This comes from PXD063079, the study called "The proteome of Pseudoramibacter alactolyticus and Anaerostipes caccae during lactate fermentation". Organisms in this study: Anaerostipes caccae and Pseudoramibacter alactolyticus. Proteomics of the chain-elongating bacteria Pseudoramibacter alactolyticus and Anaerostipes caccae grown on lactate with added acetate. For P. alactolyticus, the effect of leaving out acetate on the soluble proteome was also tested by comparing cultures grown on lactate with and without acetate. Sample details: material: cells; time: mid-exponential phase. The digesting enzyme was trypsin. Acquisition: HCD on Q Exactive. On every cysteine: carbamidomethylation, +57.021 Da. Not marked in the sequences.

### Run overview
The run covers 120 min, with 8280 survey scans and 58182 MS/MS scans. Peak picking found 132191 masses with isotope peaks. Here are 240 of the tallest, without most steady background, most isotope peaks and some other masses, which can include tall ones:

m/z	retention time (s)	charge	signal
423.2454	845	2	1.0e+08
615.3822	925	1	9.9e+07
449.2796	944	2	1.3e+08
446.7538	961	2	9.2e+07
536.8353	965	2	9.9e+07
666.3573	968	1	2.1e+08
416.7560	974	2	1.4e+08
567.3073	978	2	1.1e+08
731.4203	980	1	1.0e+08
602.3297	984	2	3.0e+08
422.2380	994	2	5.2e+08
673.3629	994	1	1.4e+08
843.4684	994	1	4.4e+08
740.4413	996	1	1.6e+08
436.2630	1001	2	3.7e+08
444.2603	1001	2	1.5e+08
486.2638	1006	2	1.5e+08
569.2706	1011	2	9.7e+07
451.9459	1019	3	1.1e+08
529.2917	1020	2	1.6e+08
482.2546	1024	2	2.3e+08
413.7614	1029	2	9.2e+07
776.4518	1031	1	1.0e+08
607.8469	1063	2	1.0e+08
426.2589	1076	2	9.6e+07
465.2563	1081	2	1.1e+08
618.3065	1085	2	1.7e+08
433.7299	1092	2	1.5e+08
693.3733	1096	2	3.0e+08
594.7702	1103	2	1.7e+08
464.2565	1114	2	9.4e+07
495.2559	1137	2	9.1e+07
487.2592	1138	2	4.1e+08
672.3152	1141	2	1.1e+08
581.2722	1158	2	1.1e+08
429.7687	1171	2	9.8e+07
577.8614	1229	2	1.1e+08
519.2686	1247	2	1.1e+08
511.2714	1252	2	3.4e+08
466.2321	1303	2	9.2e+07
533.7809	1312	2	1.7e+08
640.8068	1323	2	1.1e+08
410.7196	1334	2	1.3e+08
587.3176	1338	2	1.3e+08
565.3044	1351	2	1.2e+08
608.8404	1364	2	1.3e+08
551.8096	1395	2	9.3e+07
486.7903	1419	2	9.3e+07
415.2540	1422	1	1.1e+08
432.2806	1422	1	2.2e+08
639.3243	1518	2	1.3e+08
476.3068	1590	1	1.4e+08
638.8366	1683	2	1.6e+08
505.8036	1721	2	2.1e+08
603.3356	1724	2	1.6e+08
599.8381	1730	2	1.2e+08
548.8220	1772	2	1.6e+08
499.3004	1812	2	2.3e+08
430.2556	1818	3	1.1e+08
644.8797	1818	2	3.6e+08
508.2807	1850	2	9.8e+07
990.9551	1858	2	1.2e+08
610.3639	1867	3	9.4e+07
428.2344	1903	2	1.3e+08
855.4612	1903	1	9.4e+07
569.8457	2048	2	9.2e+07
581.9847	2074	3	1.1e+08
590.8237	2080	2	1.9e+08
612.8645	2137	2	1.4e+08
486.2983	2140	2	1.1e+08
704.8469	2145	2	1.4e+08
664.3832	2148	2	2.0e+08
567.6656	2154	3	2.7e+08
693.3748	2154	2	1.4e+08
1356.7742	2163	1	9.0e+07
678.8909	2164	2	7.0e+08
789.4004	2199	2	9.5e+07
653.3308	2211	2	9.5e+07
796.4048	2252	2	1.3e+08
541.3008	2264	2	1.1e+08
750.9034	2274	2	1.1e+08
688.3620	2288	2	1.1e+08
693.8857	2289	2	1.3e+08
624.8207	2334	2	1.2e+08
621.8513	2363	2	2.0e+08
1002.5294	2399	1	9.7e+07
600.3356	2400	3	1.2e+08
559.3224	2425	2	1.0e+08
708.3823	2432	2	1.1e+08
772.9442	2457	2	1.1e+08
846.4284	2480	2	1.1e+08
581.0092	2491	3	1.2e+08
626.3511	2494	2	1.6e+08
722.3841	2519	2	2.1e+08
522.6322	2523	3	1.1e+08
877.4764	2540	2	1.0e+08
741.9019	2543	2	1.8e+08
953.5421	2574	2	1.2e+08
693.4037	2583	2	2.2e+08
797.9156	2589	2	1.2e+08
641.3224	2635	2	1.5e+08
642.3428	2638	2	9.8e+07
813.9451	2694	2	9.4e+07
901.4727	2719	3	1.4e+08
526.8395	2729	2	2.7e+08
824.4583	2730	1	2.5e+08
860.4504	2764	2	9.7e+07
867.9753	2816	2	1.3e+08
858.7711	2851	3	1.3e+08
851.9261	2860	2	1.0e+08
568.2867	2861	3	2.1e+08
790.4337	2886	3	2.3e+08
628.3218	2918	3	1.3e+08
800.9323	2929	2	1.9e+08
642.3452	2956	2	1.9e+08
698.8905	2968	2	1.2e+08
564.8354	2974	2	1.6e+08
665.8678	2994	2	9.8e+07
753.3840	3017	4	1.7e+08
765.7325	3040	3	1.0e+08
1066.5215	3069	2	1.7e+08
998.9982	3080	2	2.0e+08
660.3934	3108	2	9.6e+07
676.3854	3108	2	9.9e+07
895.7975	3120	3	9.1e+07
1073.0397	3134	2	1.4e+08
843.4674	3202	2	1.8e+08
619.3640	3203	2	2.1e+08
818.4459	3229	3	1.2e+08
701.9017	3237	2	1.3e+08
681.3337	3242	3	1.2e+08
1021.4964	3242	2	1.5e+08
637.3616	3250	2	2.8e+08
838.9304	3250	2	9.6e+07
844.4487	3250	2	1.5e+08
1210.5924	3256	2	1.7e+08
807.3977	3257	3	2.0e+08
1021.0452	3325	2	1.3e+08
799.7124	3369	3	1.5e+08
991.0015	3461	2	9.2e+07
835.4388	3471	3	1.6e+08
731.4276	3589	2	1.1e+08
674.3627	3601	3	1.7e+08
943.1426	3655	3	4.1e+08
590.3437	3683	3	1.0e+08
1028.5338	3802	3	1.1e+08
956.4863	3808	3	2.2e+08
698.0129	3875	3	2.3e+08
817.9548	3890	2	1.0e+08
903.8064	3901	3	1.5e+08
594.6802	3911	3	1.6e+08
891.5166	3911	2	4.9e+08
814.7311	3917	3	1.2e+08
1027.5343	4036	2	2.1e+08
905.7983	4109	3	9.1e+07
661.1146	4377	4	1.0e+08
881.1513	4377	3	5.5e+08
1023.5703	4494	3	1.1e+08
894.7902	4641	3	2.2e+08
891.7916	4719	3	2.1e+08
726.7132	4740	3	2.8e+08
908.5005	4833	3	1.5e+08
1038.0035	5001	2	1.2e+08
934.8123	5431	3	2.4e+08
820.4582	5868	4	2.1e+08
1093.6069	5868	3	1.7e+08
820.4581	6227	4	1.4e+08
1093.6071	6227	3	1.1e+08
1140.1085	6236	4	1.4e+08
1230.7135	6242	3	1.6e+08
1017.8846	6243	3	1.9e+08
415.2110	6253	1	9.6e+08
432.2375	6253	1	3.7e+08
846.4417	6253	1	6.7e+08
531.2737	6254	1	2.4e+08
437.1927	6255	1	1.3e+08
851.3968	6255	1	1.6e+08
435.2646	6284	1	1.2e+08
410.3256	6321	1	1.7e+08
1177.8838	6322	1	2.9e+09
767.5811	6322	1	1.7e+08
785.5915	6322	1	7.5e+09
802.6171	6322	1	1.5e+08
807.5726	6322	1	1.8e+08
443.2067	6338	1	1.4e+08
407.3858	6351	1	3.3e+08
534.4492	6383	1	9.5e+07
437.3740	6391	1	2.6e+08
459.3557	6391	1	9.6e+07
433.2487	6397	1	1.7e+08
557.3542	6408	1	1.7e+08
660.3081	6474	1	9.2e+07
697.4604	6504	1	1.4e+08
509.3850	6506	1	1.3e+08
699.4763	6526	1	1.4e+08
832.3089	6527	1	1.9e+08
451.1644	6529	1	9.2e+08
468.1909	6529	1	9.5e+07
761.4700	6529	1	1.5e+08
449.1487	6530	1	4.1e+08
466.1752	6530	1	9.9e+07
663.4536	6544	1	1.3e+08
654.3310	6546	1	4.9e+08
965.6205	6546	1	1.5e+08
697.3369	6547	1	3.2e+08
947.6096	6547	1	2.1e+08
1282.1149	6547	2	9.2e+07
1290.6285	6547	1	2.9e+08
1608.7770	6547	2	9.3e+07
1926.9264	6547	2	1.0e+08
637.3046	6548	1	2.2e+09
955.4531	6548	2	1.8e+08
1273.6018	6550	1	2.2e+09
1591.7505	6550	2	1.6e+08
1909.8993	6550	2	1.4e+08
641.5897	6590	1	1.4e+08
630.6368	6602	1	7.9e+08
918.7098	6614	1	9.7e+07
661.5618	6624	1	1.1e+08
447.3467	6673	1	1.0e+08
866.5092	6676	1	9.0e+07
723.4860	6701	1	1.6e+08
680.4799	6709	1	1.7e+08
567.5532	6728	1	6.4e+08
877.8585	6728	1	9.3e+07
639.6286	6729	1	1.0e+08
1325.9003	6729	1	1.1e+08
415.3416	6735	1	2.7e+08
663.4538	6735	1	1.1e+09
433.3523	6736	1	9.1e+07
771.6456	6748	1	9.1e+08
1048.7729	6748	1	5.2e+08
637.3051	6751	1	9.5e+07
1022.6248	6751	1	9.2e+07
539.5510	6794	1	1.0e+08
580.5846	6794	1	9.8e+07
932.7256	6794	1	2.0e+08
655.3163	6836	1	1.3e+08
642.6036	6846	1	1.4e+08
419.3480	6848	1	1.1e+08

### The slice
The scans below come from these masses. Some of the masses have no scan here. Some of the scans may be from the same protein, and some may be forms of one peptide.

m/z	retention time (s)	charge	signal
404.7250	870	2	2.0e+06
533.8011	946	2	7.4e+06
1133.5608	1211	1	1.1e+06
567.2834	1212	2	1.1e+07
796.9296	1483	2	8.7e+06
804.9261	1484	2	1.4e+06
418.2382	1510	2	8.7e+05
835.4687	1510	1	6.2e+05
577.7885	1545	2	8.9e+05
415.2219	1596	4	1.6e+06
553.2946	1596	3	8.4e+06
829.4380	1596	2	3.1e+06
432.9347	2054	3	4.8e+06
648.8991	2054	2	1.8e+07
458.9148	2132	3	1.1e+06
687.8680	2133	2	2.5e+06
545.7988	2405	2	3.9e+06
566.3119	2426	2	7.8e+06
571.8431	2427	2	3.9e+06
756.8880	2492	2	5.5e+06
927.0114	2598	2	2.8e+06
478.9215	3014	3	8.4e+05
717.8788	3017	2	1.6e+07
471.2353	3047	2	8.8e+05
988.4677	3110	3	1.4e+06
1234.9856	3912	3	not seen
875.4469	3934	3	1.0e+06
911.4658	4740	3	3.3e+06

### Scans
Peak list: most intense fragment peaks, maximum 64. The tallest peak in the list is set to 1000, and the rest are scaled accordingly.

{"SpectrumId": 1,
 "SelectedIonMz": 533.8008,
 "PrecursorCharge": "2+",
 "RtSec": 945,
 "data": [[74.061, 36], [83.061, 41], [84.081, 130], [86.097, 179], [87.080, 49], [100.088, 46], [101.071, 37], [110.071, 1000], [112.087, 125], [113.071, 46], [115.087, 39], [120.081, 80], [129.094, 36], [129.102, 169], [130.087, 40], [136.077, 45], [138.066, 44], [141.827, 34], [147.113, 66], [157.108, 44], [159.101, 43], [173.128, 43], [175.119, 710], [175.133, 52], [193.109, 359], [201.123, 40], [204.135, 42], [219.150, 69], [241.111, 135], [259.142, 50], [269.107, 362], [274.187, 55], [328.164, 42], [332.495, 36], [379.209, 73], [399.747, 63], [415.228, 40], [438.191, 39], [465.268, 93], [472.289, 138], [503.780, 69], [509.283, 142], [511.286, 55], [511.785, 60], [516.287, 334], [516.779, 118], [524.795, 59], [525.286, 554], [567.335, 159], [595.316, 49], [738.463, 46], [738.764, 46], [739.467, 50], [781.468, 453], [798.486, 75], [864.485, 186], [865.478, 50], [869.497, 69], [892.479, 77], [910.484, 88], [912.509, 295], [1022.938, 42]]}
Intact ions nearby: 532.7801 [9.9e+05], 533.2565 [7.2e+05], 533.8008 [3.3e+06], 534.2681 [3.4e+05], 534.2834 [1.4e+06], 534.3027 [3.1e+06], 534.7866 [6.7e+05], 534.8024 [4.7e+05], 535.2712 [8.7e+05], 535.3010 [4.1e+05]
Peak labels:
ion	m/z
y1 +R	175.12
y2 +V	274.19
y4 +PT	472.29
y7 +GIR	798.49
y7^2+	399.75
y8^2+ +M	465.27
b2 +HM	269.11
b5 +GIR	595.32
b8 +PTV	892.48
y1-18	157.11
y7-17	781.47
y8-17	912.51
a2	241.11
a8	864.49
precursor-18^2+	524.80
precursor-17^2+	525.29
int. TV-28	173.13
int. TV	201.12
immonium T	74.06
immonium L/I	86.10
immonium H	110.07
immonium R-17	112.09
Sequences that fit:
#1 HMGIRPTVR (confidence 95%)

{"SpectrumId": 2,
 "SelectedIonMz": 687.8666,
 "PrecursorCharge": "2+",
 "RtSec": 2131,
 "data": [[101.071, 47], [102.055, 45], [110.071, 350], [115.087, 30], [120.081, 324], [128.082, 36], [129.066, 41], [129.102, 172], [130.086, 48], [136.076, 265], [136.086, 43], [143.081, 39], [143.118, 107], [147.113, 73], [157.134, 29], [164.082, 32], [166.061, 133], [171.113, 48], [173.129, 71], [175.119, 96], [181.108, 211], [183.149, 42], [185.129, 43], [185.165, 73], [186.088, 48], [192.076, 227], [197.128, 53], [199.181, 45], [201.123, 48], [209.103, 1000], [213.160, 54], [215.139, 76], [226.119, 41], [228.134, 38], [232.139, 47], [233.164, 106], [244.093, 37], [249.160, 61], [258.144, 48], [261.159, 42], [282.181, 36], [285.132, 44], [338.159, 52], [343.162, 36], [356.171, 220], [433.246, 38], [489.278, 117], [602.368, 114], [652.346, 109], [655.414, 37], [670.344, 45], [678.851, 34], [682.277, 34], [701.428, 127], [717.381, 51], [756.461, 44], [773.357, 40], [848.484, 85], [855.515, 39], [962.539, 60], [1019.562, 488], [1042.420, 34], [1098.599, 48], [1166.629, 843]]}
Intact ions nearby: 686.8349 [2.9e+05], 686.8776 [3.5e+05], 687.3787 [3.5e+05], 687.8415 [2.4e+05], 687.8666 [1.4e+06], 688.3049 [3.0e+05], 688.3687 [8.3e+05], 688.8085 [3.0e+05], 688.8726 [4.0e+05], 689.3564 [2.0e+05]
Peak labels:
ion	m/z
y1 +R	175.12
y2 +G	232.14
y5 +GTV	489.28
y6 +L	602.37
y7 +V	701.43
y9 +NF	962.54
y10 +G	1019.56
y11 +F	1166.63
y12^2+ +H	652.35
b2 +AH	209.10
b3 +F	356.17
b3-18	338.16
a2	181.11
int. LG-28	143.12
int. LG	171.11
int. TV-28	173.13
int. VL-28	185.17
int. TV	201.12
int. VL	213.16
int. GTV	258.14
int. HF	285.13
immonium H	110.07
immonium F	120.08
Sequences that fit:
#1 AHFGNFVLGTVGR (confidence 99%)

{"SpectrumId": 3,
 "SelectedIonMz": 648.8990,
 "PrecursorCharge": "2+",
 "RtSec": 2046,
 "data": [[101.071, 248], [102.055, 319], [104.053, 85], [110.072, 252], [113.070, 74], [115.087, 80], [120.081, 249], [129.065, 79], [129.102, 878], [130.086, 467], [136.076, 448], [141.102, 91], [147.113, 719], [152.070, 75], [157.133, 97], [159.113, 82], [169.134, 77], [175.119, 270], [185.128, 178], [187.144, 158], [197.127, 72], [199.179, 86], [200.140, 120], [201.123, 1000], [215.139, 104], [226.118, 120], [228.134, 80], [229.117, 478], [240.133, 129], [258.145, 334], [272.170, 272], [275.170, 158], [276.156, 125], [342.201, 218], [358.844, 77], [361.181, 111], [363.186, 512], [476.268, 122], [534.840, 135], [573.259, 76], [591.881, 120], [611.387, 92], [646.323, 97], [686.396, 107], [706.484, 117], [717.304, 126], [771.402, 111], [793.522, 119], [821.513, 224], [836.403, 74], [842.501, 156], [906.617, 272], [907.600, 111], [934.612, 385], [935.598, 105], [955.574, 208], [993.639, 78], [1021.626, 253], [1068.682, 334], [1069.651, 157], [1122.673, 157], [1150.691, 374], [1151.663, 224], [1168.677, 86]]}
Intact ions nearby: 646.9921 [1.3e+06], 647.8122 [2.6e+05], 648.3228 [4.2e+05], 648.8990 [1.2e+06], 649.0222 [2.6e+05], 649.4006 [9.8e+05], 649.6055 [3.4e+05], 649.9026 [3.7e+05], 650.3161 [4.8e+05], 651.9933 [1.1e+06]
Peak labels:
ion	m/z
y1 +K	147.11
y2 +E	276.16
y3 +S	363.19
y4 +I	476.27
y6 +PI	686.40
y7 +R	842.50
y9 +II	1068.68
y9^2+	534.84
b2 +DI	229.12
b3 +I	342.20
b5 +IR	611.39
b7 +PI	821.51
b8 +I	934.61
b9 +S	1021.63
b10 +E	1150.69
y1-18	129.10
y1-17	130.09
y2-18	258.15
a2	201.12
a7	793.52
a9	993.64
immonium E	102.06
Sequences that fit:
#1 DIIIRPIISEK (confidence 99%)

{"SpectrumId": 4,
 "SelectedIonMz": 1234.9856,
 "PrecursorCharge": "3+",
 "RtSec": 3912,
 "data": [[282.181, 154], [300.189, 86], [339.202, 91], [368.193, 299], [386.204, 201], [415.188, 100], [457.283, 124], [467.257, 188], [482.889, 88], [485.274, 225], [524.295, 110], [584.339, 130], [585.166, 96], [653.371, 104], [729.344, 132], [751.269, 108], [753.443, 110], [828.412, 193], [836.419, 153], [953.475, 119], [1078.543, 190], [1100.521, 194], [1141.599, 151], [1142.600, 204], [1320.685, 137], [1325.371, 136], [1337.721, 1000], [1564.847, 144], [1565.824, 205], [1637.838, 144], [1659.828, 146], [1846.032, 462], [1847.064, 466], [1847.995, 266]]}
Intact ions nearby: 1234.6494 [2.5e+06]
Peak labels:
ion	m/z
y10	1141.60
y12 +PV	1337.72
y14 +NI	1564.85
y17 +PLA	1846.03
b4	386.20
b5 +V	485.27
b6 +V	584.34
b12	1100.52
y12-17	1320.69
b4-18	368.19
b5-18	467.26
int. PLA	282.18
int. TVV	300.19
y10 M+1	1142.60
Sequences that fit:
#1 VGQTVVSGADADIVVGNCLPLANIPVGTMVHNIELK as its M+2 isotope (confidence 45%)
#2 VGQTVVSGADADIVVGN[Deamidated]CLPLANIPVGTMVHNIELK as its M+1 isotope (confidence 10%)
#3 none of these (confidence 45%)

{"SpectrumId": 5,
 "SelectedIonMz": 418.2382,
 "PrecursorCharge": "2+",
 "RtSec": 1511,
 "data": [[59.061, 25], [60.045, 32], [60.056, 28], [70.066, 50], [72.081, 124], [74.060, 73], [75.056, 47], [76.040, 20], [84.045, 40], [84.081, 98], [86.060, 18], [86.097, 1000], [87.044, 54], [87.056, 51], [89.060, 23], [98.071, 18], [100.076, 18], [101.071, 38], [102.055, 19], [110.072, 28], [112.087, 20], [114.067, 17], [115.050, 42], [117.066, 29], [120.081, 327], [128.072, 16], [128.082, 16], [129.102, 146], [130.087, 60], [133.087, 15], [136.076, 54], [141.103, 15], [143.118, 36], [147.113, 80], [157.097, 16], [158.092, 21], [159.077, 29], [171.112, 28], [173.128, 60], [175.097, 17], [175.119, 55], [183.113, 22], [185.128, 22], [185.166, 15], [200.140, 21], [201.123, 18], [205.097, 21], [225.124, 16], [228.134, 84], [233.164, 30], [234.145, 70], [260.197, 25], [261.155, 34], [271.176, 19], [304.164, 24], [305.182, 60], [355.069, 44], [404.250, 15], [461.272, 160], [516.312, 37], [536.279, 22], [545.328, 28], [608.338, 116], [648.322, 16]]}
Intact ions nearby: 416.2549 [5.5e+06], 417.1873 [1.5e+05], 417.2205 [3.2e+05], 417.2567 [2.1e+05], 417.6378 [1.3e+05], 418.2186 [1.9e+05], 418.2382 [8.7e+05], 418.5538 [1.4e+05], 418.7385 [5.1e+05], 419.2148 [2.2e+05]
Peak labels:
ion	m/z
y1 +K	147.11
y2 +S	234.15
y3 +A	305.18
y4 +V	404.25
y5 +G	461.27
y6 +F	608.34
b2 +GG	115.05
b3 +L	228.13
y1-18	129.10
y1-17	130.09
a2	87.06
a3	200.14
int. GL-28	143.12
int. GV	157.10
int. AS	159.08
int. GL	171.11
int. FG	205.10
int. FGV	304.16
immonium S	60.05
immonium V	72.08
immonium K-17	84.08
immonium L/I	86.10
immonium F	120.08
Sequences that fit:
#1 GGLFGVASK (confidence 99%)

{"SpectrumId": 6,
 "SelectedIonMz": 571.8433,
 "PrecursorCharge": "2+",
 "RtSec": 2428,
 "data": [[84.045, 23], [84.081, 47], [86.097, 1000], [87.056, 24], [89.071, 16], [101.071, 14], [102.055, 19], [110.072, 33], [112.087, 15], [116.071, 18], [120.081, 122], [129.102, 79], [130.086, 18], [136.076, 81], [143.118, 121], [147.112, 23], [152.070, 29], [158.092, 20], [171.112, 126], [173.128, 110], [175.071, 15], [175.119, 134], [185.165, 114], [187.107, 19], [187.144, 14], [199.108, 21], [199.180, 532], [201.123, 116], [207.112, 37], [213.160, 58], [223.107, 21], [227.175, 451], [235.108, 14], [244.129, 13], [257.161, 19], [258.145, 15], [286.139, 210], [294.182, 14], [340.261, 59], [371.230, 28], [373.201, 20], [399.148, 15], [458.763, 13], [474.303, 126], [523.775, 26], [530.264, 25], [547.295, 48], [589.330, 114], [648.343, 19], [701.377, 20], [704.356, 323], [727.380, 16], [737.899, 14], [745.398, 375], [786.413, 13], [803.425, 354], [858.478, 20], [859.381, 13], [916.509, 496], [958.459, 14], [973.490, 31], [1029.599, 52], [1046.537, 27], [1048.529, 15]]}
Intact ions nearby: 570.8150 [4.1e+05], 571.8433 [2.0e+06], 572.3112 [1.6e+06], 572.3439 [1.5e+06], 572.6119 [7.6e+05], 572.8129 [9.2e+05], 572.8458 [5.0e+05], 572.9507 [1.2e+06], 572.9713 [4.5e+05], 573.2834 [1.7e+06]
Peak labels:
ion	m/z
y1 +R	175.12
y4 +SIV	474.30
y5 +D	589.33
y6 +D	704.36
y7 +V	803.43
y8 +L	916.51
y8^2+	458.76
y9 +L	1029.60
b2 +LL	227.18
b3 +L	340.26
y1-17	158.09
y2-17	257.16
a2	199.18
int. SI-28	173.13
int. LV-28	185.17
int. SI	201.12
int. LV	213.16
immonium L/I	86.10
immonium R-17	112.09
Sequences that fit:
#1 LLLVDDSIVR (confidence 99%)

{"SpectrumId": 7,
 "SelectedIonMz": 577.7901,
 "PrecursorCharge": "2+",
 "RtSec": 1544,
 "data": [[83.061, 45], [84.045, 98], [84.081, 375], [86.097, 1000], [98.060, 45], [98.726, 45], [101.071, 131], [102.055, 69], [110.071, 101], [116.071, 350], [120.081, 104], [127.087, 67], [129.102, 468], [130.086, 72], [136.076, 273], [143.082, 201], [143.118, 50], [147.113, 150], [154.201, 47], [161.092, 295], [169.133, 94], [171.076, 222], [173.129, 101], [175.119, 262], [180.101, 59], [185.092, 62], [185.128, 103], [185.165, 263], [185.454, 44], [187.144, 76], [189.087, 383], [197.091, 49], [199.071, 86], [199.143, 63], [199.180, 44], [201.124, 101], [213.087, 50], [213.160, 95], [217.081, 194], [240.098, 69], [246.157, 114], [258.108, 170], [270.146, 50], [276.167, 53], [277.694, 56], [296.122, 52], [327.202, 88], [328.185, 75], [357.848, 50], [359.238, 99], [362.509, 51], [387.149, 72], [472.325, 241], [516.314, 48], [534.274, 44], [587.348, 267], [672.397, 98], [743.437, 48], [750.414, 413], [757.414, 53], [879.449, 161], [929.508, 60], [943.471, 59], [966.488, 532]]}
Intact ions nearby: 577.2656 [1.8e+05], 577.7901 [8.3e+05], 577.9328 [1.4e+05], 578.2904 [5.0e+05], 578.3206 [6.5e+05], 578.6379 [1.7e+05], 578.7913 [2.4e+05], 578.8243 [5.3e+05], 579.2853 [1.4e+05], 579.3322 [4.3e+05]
Peak labels:
ion	m/z
y1 +R	175.12
y2 +A	246.16
y3 +I	359.24
y4 +L	472.33
y5 +D	587.35
y6 +Y	750.41
y7 +E	879.45
y8 +S	966.49
y9^2+ +T	534.27
b2 +ST	189.09
b2-18	171.08
b3-18	258.11
b4-18	387.15
a2	161.09
int. IA	185.13
int. SE-18	199.07
int. SE	217.08
immonium E-18	84.05
immonium L/I	86.10
immonium E	102.06
immonium Y	136.08
Sequences that fit:
#1 STSEYDLIAR (confidence 99%)

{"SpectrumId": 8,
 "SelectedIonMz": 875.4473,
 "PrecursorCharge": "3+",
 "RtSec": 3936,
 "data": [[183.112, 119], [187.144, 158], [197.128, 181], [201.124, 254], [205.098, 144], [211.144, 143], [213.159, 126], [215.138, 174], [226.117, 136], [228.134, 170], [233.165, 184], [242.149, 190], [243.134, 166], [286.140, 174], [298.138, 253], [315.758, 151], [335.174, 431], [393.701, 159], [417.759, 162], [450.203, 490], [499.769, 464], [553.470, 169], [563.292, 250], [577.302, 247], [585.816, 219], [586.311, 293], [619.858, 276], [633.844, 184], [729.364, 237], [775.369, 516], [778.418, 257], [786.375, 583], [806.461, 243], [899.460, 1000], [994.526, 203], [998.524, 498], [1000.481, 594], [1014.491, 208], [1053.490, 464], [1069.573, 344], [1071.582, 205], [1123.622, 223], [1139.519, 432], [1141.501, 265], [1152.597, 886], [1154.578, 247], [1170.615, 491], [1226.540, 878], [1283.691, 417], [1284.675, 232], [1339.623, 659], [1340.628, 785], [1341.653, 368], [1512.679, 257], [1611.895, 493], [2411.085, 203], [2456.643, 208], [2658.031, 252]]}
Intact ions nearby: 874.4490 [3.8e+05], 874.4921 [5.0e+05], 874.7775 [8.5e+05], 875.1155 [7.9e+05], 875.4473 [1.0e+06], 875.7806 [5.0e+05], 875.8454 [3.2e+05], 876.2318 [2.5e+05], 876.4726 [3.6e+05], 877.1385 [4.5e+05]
Peak labels:
ion	m/z
y3 +GMK	335.17
y4 +D	450.20
y5 +I	563.29
y10	1139.52
y11 +S	1226.54
y12 +I	1339.62
b7	786.38
b8 +L	899.46
b9 +V	998.52
b9^2+	499.77
b10 +A	1069.57
b11 +T	1170.62
b11^2+	585.82
b12 +I	1283.69
b11-18	1152.60
b11-17^2+	577.30
b12-17^2+	633.84
int. IS-18	183.11
int. TI-28	187.14
int. TI-18	197.13
int. IS	201.12
int. LV	213.16
int. TI	215.14
int. EL	243.13
int. IDG	286.14
y12 M+1	1340.63
Sequences that fit:
#1 GRVNETELVATIISSCDTLIDGMK as its M+2 isotope (confidence 90%)

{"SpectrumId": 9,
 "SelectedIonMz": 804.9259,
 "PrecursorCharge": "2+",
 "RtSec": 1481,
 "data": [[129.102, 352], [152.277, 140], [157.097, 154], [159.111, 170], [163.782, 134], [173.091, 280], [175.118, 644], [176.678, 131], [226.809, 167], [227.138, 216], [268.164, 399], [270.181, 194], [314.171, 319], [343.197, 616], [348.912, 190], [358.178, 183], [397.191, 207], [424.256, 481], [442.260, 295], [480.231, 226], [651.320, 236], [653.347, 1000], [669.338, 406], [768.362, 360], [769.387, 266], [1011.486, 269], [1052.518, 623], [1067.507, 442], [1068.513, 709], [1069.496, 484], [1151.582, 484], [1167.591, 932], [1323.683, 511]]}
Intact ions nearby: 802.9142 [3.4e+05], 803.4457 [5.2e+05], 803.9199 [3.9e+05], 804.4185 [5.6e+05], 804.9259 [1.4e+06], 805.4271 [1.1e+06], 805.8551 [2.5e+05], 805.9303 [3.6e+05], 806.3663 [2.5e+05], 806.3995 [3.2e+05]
Peak labels:
ion	m/z
y1 +R	175.12
y5	669.34
y8 +NLD	1011.49
y9 +G	1068.51
y10 +V	1167.59
y12 +GV	1323.68
b2 +AT	173.09
b4 +IG	343.20
b5 +V	442.26
b3-18	268.16
b5-18	424.26
int. GV-28	129.10
int. GV	157.10
int. IGV	270.18
Sequences that fit:
#1 ATIGVVGNLDH[Oxidation]QNVR (confidence 45%)
#2 none of these (confidence 55%)

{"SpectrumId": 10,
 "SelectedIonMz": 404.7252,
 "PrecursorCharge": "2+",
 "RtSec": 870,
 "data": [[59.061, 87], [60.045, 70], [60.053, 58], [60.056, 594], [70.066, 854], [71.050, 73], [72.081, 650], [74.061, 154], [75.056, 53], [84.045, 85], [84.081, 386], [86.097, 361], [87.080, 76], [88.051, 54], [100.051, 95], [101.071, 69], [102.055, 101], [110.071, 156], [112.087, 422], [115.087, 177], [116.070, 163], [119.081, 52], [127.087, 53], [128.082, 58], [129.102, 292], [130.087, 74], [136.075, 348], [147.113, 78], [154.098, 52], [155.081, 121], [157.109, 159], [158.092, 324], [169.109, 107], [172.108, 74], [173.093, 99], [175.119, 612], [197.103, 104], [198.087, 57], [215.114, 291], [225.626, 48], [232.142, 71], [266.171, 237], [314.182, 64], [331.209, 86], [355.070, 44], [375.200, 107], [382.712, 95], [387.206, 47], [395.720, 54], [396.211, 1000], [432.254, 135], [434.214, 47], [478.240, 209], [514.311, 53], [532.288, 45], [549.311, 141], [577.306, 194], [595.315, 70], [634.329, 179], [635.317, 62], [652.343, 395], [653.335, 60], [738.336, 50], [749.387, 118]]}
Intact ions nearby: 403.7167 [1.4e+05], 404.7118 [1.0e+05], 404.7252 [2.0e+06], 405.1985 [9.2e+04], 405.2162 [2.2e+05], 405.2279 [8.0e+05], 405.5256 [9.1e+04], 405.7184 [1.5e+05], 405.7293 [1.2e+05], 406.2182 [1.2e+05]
Peak labels:
ion	m/z
y1 +R	175.12
y2 +G	232.14
y3 +V	331.21
y4 +T	432.25
y5 +Y	595.32
y6 +G	652.34
b4	478.24
b5 +V	577.31
b6 +G	634.33
y1-18	157.11
y1-17	158.09
y2-17	215.11
y3-17	314.18
y6-17	635.32
b2-17	197.10
a5	549.31
precursor-18^2+	395.72
precursor-17^2+	396.21
immonium V	72.08
immonium T	74.06
immonium R-17	112.09
immonium Y	136.08
Sequences that fit:
#1 RGYTVGR (confidence 99%)

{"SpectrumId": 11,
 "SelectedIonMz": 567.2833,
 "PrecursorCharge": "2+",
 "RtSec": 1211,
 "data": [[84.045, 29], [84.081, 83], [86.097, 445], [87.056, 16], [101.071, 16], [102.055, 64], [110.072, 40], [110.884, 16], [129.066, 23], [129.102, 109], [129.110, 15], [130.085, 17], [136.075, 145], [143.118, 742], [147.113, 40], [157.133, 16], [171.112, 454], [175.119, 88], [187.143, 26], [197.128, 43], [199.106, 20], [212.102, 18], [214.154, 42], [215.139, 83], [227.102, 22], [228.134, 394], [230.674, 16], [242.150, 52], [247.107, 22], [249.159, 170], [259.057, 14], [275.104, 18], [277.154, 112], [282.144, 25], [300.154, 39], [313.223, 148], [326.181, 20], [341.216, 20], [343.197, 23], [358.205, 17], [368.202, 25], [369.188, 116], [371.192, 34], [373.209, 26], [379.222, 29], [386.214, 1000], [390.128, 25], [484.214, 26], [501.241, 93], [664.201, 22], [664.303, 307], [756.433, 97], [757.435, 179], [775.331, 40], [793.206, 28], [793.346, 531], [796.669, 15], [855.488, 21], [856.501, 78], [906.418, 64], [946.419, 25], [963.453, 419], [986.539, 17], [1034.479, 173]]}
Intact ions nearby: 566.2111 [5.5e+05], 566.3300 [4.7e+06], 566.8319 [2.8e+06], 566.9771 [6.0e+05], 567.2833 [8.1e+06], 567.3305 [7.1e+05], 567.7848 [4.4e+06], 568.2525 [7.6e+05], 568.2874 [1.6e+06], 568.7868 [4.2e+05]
Peak labels:
ion	m/z
y1 +R	175.12
y3 +PN	386.21
y4 +D	501.24
y5 +Y	664.30
y6 +E	793.35
y8 +GI	963.45
y9 +A	1034.48
b2 +VA	171.11
b3 +G	228.13
b4 +I	341.22
y3-18	368.20
y3-17	369.19
y4-17	484.21
y6-18	775.33
y8-17	946.42
a2	143.12
a4	313.22
int. AG-28	101.07
int. AG	129.07
int. PN	212.10
int. AGI	242.15
int. GIE-18	282.14
int. GIE	300.15
int. AGIE	371.19
immonium E-18	84.05
immonium L/I	86.10
immonium N	87.06
immonium E	102.06
immonium Y	136.08
Sequences that fit:
#1 VAGIEYDPNR (confidence 99%)

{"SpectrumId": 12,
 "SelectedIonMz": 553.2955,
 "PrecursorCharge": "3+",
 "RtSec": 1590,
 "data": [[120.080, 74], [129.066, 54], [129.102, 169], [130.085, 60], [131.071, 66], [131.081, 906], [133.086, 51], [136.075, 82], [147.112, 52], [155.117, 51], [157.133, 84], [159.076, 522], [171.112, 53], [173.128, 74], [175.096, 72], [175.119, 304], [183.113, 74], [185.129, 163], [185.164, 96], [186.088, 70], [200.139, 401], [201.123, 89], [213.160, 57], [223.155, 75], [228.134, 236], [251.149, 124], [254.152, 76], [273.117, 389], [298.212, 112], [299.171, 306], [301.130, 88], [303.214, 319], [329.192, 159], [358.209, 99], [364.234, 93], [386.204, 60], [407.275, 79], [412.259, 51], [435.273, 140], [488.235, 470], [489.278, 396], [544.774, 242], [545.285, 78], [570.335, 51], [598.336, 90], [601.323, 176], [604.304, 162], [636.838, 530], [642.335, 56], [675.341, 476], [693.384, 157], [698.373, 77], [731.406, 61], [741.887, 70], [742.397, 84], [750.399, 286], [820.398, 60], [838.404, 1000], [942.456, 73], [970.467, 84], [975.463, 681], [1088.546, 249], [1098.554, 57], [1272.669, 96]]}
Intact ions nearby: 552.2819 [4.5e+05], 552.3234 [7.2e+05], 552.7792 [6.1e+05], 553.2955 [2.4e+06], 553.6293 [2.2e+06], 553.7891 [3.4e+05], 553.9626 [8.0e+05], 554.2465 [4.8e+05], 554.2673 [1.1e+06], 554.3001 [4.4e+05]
Peak labels:
ion	m/z
y1 +R	175.12
y2 +K	303.21
y4 +GE	489.28
y5 +D	604.30
y6 +A	675.34
y7 +Y	838.40
y8 +H	975.46
y8^2+	488.24
y9 +L	1088.55
y9^2+	544.77
y10^2+ +L	601.32
y11 +A	1272.67
y11^2+	636.84
y12^2+ +I	693.38
y13^2+ +N	750.40
b2 +SA	159.08
b3 +N	273.12
b4 +I	386.20
y7-18	820.40
y13-17^2+	741.89
a2	131.08
a4	358.21
int. IA-28	157.13
int. IA	185.13
int. AN	186.09
int. NI-28	200.14
int. LH-28	223.16
int. NI	228.13
int. LH	251.15
int. IAL	298.21
int. ANI	299.17
int. HY	301.13
int. LLH	364.23
int. ALLH	435.27
immonium Y	136.08
Sequences that fit:
#1 SANIALLHYADGEKR (confidence 99%)

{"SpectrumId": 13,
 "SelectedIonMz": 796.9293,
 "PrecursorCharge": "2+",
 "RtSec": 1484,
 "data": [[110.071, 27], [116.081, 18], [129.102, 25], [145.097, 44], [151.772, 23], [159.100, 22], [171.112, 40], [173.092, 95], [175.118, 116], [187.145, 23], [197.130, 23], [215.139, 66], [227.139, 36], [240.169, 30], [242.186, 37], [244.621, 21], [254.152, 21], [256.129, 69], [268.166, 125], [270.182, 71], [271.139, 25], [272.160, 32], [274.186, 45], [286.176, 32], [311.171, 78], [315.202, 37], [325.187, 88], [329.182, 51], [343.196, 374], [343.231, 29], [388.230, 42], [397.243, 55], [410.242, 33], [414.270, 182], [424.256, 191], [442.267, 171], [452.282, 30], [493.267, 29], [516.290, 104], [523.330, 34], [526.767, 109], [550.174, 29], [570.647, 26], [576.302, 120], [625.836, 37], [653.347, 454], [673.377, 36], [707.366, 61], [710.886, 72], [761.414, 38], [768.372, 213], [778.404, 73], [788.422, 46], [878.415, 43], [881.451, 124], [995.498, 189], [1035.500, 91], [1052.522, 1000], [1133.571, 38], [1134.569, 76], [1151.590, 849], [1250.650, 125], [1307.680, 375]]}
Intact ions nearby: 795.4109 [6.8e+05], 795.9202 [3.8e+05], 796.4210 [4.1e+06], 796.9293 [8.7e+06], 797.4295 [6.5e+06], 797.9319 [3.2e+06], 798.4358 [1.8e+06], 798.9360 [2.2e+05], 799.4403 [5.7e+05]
Peak labels:
ion	m/z
y1 +R	175.12
y2 +V	274.19
y3 +N	388.23
y4 +Q	516.29
y5 +H	653.35
y6 +D	768.37
y7 +L	881.45
y8 +N	995.50
y9 +G	1052.52
y9^2+	526.77
y10 +V	1151.59
y10^2+	576.30
y11 +V	1250.65
y11^2+	625.84
y12 +G	1307.68
y13^2+ +I	710.89
y14^2+ +T	761.41
b2 +AT	173.09
b3 +I	286.18
b4 +G	343.20
b5 +V	442.27
y9-17	1035.50
y10-18	1133.57
y10-17	1134.57
b3-18	268.17
b4-18	325.19
b5-18	424.26
b6-18	523.33
a2	145.10
a4	315.20
a5	414.27
precursor-17^2+	788.42
int. IG	171.11
int. TI-28	187.15
int. TI-18	197.13
int. TI	215.14
int. TIG-18	254.15
int. IGV	270.18
int. VGN	271.14
int. TIG	272.16
immonium H	110.07
Sequences that fit:
#1 ATIGVVGNLDHQNVR (confidence 99%)

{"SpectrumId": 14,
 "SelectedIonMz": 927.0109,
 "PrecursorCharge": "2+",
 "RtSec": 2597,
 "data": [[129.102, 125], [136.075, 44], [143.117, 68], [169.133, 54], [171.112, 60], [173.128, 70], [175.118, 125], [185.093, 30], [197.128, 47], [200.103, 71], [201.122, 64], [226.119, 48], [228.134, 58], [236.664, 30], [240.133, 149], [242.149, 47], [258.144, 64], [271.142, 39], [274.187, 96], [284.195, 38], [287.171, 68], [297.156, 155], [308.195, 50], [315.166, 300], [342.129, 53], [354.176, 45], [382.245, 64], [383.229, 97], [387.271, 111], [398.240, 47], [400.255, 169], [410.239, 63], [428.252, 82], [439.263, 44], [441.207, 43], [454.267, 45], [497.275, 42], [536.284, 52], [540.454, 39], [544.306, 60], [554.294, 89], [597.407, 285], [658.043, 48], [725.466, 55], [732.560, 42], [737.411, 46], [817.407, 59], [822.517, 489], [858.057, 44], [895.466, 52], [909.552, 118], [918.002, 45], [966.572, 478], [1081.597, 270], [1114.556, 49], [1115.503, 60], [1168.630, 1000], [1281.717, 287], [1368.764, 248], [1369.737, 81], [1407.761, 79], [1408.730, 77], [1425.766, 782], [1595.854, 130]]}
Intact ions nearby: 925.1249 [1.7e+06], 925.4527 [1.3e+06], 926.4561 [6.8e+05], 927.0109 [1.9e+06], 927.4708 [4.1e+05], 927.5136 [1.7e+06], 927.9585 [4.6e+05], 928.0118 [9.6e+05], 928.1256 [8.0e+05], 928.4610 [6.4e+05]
Peak labels:
ion	m/z
y1 +R	175.12
y2 +V	274.19
y3 +I	387.27
y5 +PL	597.41
y6 +Q	725.47
y7 +P	822.52
y8 +S	909.55
y9 +G	966.57
y10 +D	1081.60
y11 +S	1168.63
y12 +I	1281.72
y14 +GS	1425.77
b3 +GSL	258.14
b4 +G	315.17
b5 +I	428.25
y14-18	1407.76
y14-17	1408.73
b3-18	240.13
b4-18	297.16
b5-18	410.24
b7-18	554.29
a4	287.17
a5	400.26
precursor-18^2+	918.00
int. LG-28	143.12
int. LG	171.11
int. SL-28	173.13
int. SP	185.09
int. SL	201.12
int. PQ	226.12
int. GIG	228.13
int. LGI	284.20
Sequences that fit:
#1 GSLGIGSISDGSPQPLIVR (confidence 99%)

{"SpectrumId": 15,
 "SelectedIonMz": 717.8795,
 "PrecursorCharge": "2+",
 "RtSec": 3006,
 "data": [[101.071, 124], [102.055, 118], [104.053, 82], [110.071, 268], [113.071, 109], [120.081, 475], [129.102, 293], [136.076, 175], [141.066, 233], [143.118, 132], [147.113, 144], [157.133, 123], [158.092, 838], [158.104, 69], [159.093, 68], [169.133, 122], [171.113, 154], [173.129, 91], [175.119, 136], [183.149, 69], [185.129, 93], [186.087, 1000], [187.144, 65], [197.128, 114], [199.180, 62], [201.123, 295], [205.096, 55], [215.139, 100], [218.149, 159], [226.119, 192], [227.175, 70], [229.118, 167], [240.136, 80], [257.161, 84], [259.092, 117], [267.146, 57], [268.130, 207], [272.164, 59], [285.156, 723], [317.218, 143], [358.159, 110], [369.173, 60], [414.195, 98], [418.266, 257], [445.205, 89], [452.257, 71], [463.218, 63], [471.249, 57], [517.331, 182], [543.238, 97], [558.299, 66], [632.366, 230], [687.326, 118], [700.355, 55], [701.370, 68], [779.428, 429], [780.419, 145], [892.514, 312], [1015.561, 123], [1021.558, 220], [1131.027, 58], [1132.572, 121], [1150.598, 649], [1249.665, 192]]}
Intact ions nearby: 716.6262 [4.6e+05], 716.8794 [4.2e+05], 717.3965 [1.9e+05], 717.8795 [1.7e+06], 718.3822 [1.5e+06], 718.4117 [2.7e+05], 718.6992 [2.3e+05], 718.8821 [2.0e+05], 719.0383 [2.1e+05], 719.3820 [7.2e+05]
Peak labels:
ion	m/z
y1 +K	147.11
y2 +A	218.15
y3 +V	317.22
y4 +T	418.27
y5 +V	517.33
y6 +D	632.37
y7 +F	779.43
y8 +I	892.51
y9 +E	1021.56
y10 +E	1150.60
y11 +V	1249.67
b2 +NA	186.09
b3 +V	285.16
b4 +E	414.20
b5 +E	543.24
y1-18	129.10
y2-17	201.12
b3-18	267.15
b3-17	268.13
a2	158.09
a3	257.16
int. AV-28	143.12
int. AV	171.11
int. VE	229.12
int. EE	259.09
int. VEE	358.16
int. FDVT	463.22
immonium E	102.06
immonium F	120.08
Sequences that fit:
#1 NAVEEIFDVTVAK (confidence 99%)

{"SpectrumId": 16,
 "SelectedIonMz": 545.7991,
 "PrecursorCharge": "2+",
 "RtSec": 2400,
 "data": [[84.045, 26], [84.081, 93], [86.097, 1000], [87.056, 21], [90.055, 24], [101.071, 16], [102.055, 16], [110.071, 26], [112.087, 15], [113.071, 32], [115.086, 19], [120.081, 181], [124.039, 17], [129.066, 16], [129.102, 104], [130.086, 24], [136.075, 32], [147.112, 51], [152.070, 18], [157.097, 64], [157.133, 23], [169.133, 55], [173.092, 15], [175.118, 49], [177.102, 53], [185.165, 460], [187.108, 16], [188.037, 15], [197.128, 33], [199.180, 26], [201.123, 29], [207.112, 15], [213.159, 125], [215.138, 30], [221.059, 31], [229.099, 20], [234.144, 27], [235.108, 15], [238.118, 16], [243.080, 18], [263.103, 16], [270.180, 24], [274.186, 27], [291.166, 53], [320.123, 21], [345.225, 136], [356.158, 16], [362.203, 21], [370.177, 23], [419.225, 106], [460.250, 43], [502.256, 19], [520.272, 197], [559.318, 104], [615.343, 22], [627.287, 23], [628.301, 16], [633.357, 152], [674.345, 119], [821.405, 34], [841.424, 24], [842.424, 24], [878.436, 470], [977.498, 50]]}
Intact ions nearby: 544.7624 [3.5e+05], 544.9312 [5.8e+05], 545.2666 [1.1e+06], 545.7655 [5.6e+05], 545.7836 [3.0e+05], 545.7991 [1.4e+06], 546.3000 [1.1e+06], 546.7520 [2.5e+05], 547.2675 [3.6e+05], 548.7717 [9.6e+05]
Peak labels:
ion	m/z
y1 +R	175.12
y3 +LG	345.23
y4 +D	460.25
y5 +V	559.32
y6 +D	674.35
y7 +F	821.41
y8 +G	878.44
y9 +V	977.50
b2 +LV	213.16
b3 +G	270.18
a2	185.17
int. VG-28	129.10
int. VG	157.10
int. FD-28	235.11
int. FD	263.10
int. GFD	320.12
immonium L/I	86.10
immonium R-17	112.09
immonium F	120.08
Sequences that fit:
#1 LVGFDVDLGR (confidence 99%)

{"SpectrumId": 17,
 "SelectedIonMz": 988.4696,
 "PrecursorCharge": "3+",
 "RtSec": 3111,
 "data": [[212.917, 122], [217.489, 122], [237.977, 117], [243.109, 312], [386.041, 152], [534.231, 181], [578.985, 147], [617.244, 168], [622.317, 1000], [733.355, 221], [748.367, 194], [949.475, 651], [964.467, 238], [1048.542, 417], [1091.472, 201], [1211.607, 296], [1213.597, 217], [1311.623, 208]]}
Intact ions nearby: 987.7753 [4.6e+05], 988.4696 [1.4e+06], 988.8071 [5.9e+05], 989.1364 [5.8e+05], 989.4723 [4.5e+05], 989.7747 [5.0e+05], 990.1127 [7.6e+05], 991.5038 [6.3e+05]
Peak labels:
ion	m/z
y5	622.32
y8 +AQQ	949.48
y9 +V	1048.54
y10 +Y	1211.61
b3 +GGQ	243.11
y6-17	733.36
Sequences that fit:
#1 GGQIDYIMTDEPVANFYVAQQPNTYK as its M+1 isotope (confidence 55%)
#2 none of these (confidence 45%)

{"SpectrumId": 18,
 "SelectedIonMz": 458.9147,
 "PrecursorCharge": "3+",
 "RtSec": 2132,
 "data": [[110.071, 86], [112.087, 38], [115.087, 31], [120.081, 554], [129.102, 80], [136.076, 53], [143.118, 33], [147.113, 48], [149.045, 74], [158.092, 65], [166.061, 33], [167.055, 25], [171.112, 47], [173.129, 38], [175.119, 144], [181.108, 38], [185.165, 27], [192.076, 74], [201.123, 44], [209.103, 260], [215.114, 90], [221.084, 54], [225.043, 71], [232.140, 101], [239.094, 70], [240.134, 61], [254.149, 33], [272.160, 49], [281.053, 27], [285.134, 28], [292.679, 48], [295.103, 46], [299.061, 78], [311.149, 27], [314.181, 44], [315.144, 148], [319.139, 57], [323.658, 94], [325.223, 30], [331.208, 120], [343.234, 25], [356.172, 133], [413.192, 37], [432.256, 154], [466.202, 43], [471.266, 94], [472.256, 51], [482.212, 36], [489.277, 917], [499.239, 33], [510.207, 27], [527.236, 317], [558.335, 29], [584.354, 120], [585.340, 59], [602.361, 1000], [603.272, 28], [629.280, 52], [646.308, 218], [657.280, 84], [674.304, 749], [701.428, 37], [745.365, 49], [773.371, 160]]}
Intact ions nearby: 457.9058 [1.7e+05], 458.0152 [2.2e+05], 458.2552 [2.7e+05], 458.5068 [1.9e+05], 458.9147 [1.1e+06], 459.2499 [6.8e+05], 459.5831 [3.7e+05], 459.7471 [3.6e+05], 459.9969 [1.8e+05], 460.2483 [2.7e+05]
Same neutral mass as scan 2, at another charge and at about the same time. Shared peaks include scan 2's b2, b3, y1, y2, y5, y6 and y7.
Peak labels:
ion	m/z
y1 +R	175.12
y2 +G	232.14
y3 +V	331.21
y4 +T	432.26
y5 +G	489.28
y6 +L	602.36
y7 +V	701.43
b2 +AH	209.10
b3 +F	356.17
b4 +G	413.19
b5 +N	527.24
b6 +F	674.30
b7 +V	773.37
y1-17	158.09
y2-17	215.11
y3-17	314.18
y5-18	471.27
y6-18	584.35
y6-17	585.34
y6-18^2+	292.68
b5-17	510.21
b6-17	657.28
a2	181.11
a5	499.24
a6	646.31
int. LG-28	143.12
int. LG	171.11
int. TV-28	173.13
int. TV	201.12
int. LGT-18	254.15
int. LGT	272.16
int. HF	285.13
int. FGN	319.14
immonium H	110.07
immonium R-17	112.09
immonium F	120.08
Sequences that fit:
#1 AHFGNFVLGTVGR (confidence 99%)

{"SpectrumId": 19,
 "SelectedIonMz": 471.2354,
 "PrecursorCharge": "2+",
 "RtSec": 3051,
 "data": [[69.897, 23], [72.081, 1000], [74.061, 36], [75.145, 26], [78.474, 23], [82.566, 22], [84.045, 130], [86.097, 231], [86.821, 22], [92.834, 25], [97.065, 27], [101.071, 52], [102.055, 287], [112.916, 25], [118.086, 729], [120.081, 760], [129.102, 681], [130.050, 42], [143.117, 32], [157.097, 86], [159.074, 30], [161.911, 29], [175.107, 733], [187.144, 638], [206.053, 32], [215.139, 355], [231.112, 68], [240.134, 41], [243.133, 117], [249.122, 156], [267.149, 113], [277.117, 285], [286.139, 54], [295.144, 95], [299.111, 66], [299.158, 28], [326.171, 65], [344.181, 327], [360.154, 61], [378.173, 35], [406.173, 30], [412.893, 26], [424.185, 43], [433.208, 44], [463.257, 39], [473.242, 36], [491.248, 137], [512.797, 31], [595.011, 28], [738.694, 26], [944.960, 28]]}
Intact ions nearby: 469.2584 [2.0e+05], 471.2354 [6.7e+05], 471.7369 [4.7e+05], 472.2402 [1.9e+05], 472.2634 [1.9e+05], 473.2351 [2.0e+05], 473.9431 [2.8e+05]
Peak labels:
ion	m/z
y1 +V	118.09
y2 +G	175.11
b2 +TI	215.14
b3 +E	344.18
b4 +F	491.25
y2-18	157.10
y3-18	286.14
y4-18	433.21
b3-18	326.17
b4-18	473.24
a1	74.06
a2	187.14
a4	463.26
int. IE	243.13
int. EF-28	249.12
int. FF-28	267.15
int. EF	277.12
int. FF	295.14
int. EFF-18	406.17
int. EFF	424.19
immonium V	72.08
immonium E-18	84.05
immonium L/I	86.10
immonium E	102.06
immonium F	120.08
Sequences that fit:
#1 TIEFFEGV (confidence 98%)

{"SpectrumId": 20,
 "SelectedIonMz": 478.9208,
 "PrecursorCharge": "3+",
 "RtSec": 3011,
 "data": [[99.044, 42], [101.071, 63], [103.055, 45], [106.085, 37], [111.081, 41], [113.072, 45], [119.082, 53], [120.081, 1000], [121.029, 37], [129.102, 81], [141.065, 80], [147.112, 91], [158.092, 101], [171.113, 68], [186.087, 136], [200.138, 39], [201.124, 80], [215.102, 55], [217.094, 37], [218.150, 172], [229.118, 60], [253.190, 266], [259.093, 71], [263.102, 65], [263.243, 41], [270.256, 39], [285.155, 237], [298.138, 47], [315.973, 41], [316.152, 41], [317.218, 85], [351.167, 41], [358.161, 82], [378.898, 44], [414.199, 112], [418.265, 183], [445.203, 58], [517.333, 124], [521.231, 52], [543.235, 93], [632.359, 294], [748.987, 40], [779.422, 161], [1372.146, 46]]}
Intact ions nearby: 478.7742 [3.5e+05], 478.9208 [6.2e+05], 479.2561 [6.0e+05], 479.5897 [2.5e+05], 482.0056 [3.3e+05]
Same neutral mass as scan 15, at another charge and at about the same time. The peaks in common include that scan's b5, y1, y2, y3, y4, y5, y6 and y7.
Peak labels:
ion	m/z
y1 +K	147.11
y2 +A	218.15
y3 +V	317.22
y4 +T	418.27
y5 +V	517.33
y6 +D	632.36
y7 +F	779.42
b2 +NA	186.09
b3 +V	285.16
b4 +E	414.20
b5 +E	543.24
y1-18	129.10
y2-18	200.14
y2-17	201.12
a2	158.09
int. AV	171.11
int. DV	215.10
int. VE	229.12
int. EE	259.09
int. FD	263.10
int. DVT-18	298.14
int. DVT	316.15
int. VEE	358.16
immonium F	120.08
Sequences that fit:
#1 NAVEEIFDVTVAK (confidence 99%)

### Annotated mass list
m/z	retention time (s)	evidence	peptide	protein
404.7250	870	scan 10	RGYTVGR	rplW
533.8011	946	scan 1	HMGIRPTVR	rplB
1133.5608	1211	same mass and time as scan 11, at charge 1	VAGIEYDPNR	rplB
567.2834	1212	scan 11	VAGIEYDPNR	rplB
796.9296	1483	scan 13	ATIGVVGNLDHQNVR	rplB
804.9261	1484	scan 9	ATIGVVGNLDH[Oxidation]QNVR (only a guess)	rplB, if the peptide is right
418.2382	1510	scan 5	GGLFGVASK	Amidophosphoribosyltransferase (E6MGB1)
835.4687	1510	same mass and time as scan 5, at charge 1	GGLFGVASK	Amidophosphoribosyltransferase (E6MGB1)
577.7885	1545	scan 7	STSEYDLIAR	Amidophosphoribosyltransferase (E6MGB1)
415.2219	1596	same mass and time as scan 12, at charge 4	SANIALLHYADGEKR	rplB
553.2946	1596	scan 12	SANIALLHYADGEKR	rplB
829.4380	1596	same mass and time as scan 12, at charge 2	SANIALLHYADGEKR	rplB
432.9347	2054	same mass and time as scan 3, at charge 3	DIIIRPIISEK	rplW
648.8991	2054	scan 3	DIIIRPIISEK	rplW
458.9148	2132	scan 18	AHFGNFVLGTVGR	Amidophosphoribosyltransferase (E6MGB1)
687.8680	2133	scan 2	AHFGNFVLGTVGR	Amidophosphoribosyltransferase (E6MGB1)
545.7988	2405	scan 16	LVGFDVDLGR	ABC transporter, substrate-binding protein, family 3 (E6MJZ6)
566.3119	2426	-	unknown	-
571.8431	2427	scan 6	LLLVDDSIVR	Amidophosphoribosyltransferase (E6MGB1)
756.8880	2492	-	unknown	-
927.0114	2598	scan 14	GSLGIGSISDGSPQPLIVR	Amidophosphoribosyltransferase (E6MGB1)
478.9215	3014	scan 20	NAVEEIFDVTVAK	rplW
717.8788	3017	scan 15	NAVEEIFDVTVAK	rplW
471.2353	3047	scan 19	TIEFFEGV	rplW
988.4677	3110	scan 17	GGQIDYIMTDEPVANFYVAQQPNTYK as its M+1 isotope (uncertain)	ABC transporter, substrate-binding protein, family 3 (E6MJZ6), if the peptide is right
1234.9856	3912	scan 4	VGQTVVSGADADIVVGNCLPLANIPVGTMVHNIELK as its M+2 isotope (only a guess)	rplB, if the peptide is right
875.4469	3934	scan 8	GRVNETELVATIISSCDTLIDGMK as its M+2 isotope	Amidophosphoribosyltransferase (E6MGB1)
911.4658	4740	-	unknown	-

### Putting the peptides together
- Scans 1, 11, 12 and 13: 4 peptides of Large ribosomal subunit protein uL2 (rplB, E6MHM3). These scans cover residues 78-102, 190-204 and 213-221 of its 277 residues. Scans 4 and 9 may belong here too.
- Scans 2, 5, 6, 7, 8, 14 and 18: 6 peptides of Amidophosphoribosyltransferase (HMP0721_1044, E6MGB1). These scans cover residues 2-10, 67-98, 123-146, 340-349 and 389-398 of its 474 residues.
- Scans 3, 10, 15, 19 and 20: 4 peptides of Large ribosomal subunit protein uL23 (rplW, E6MHM4). These scans cover residues 6-16, 41-53, 66-72 and 89-96 of its 96 residues.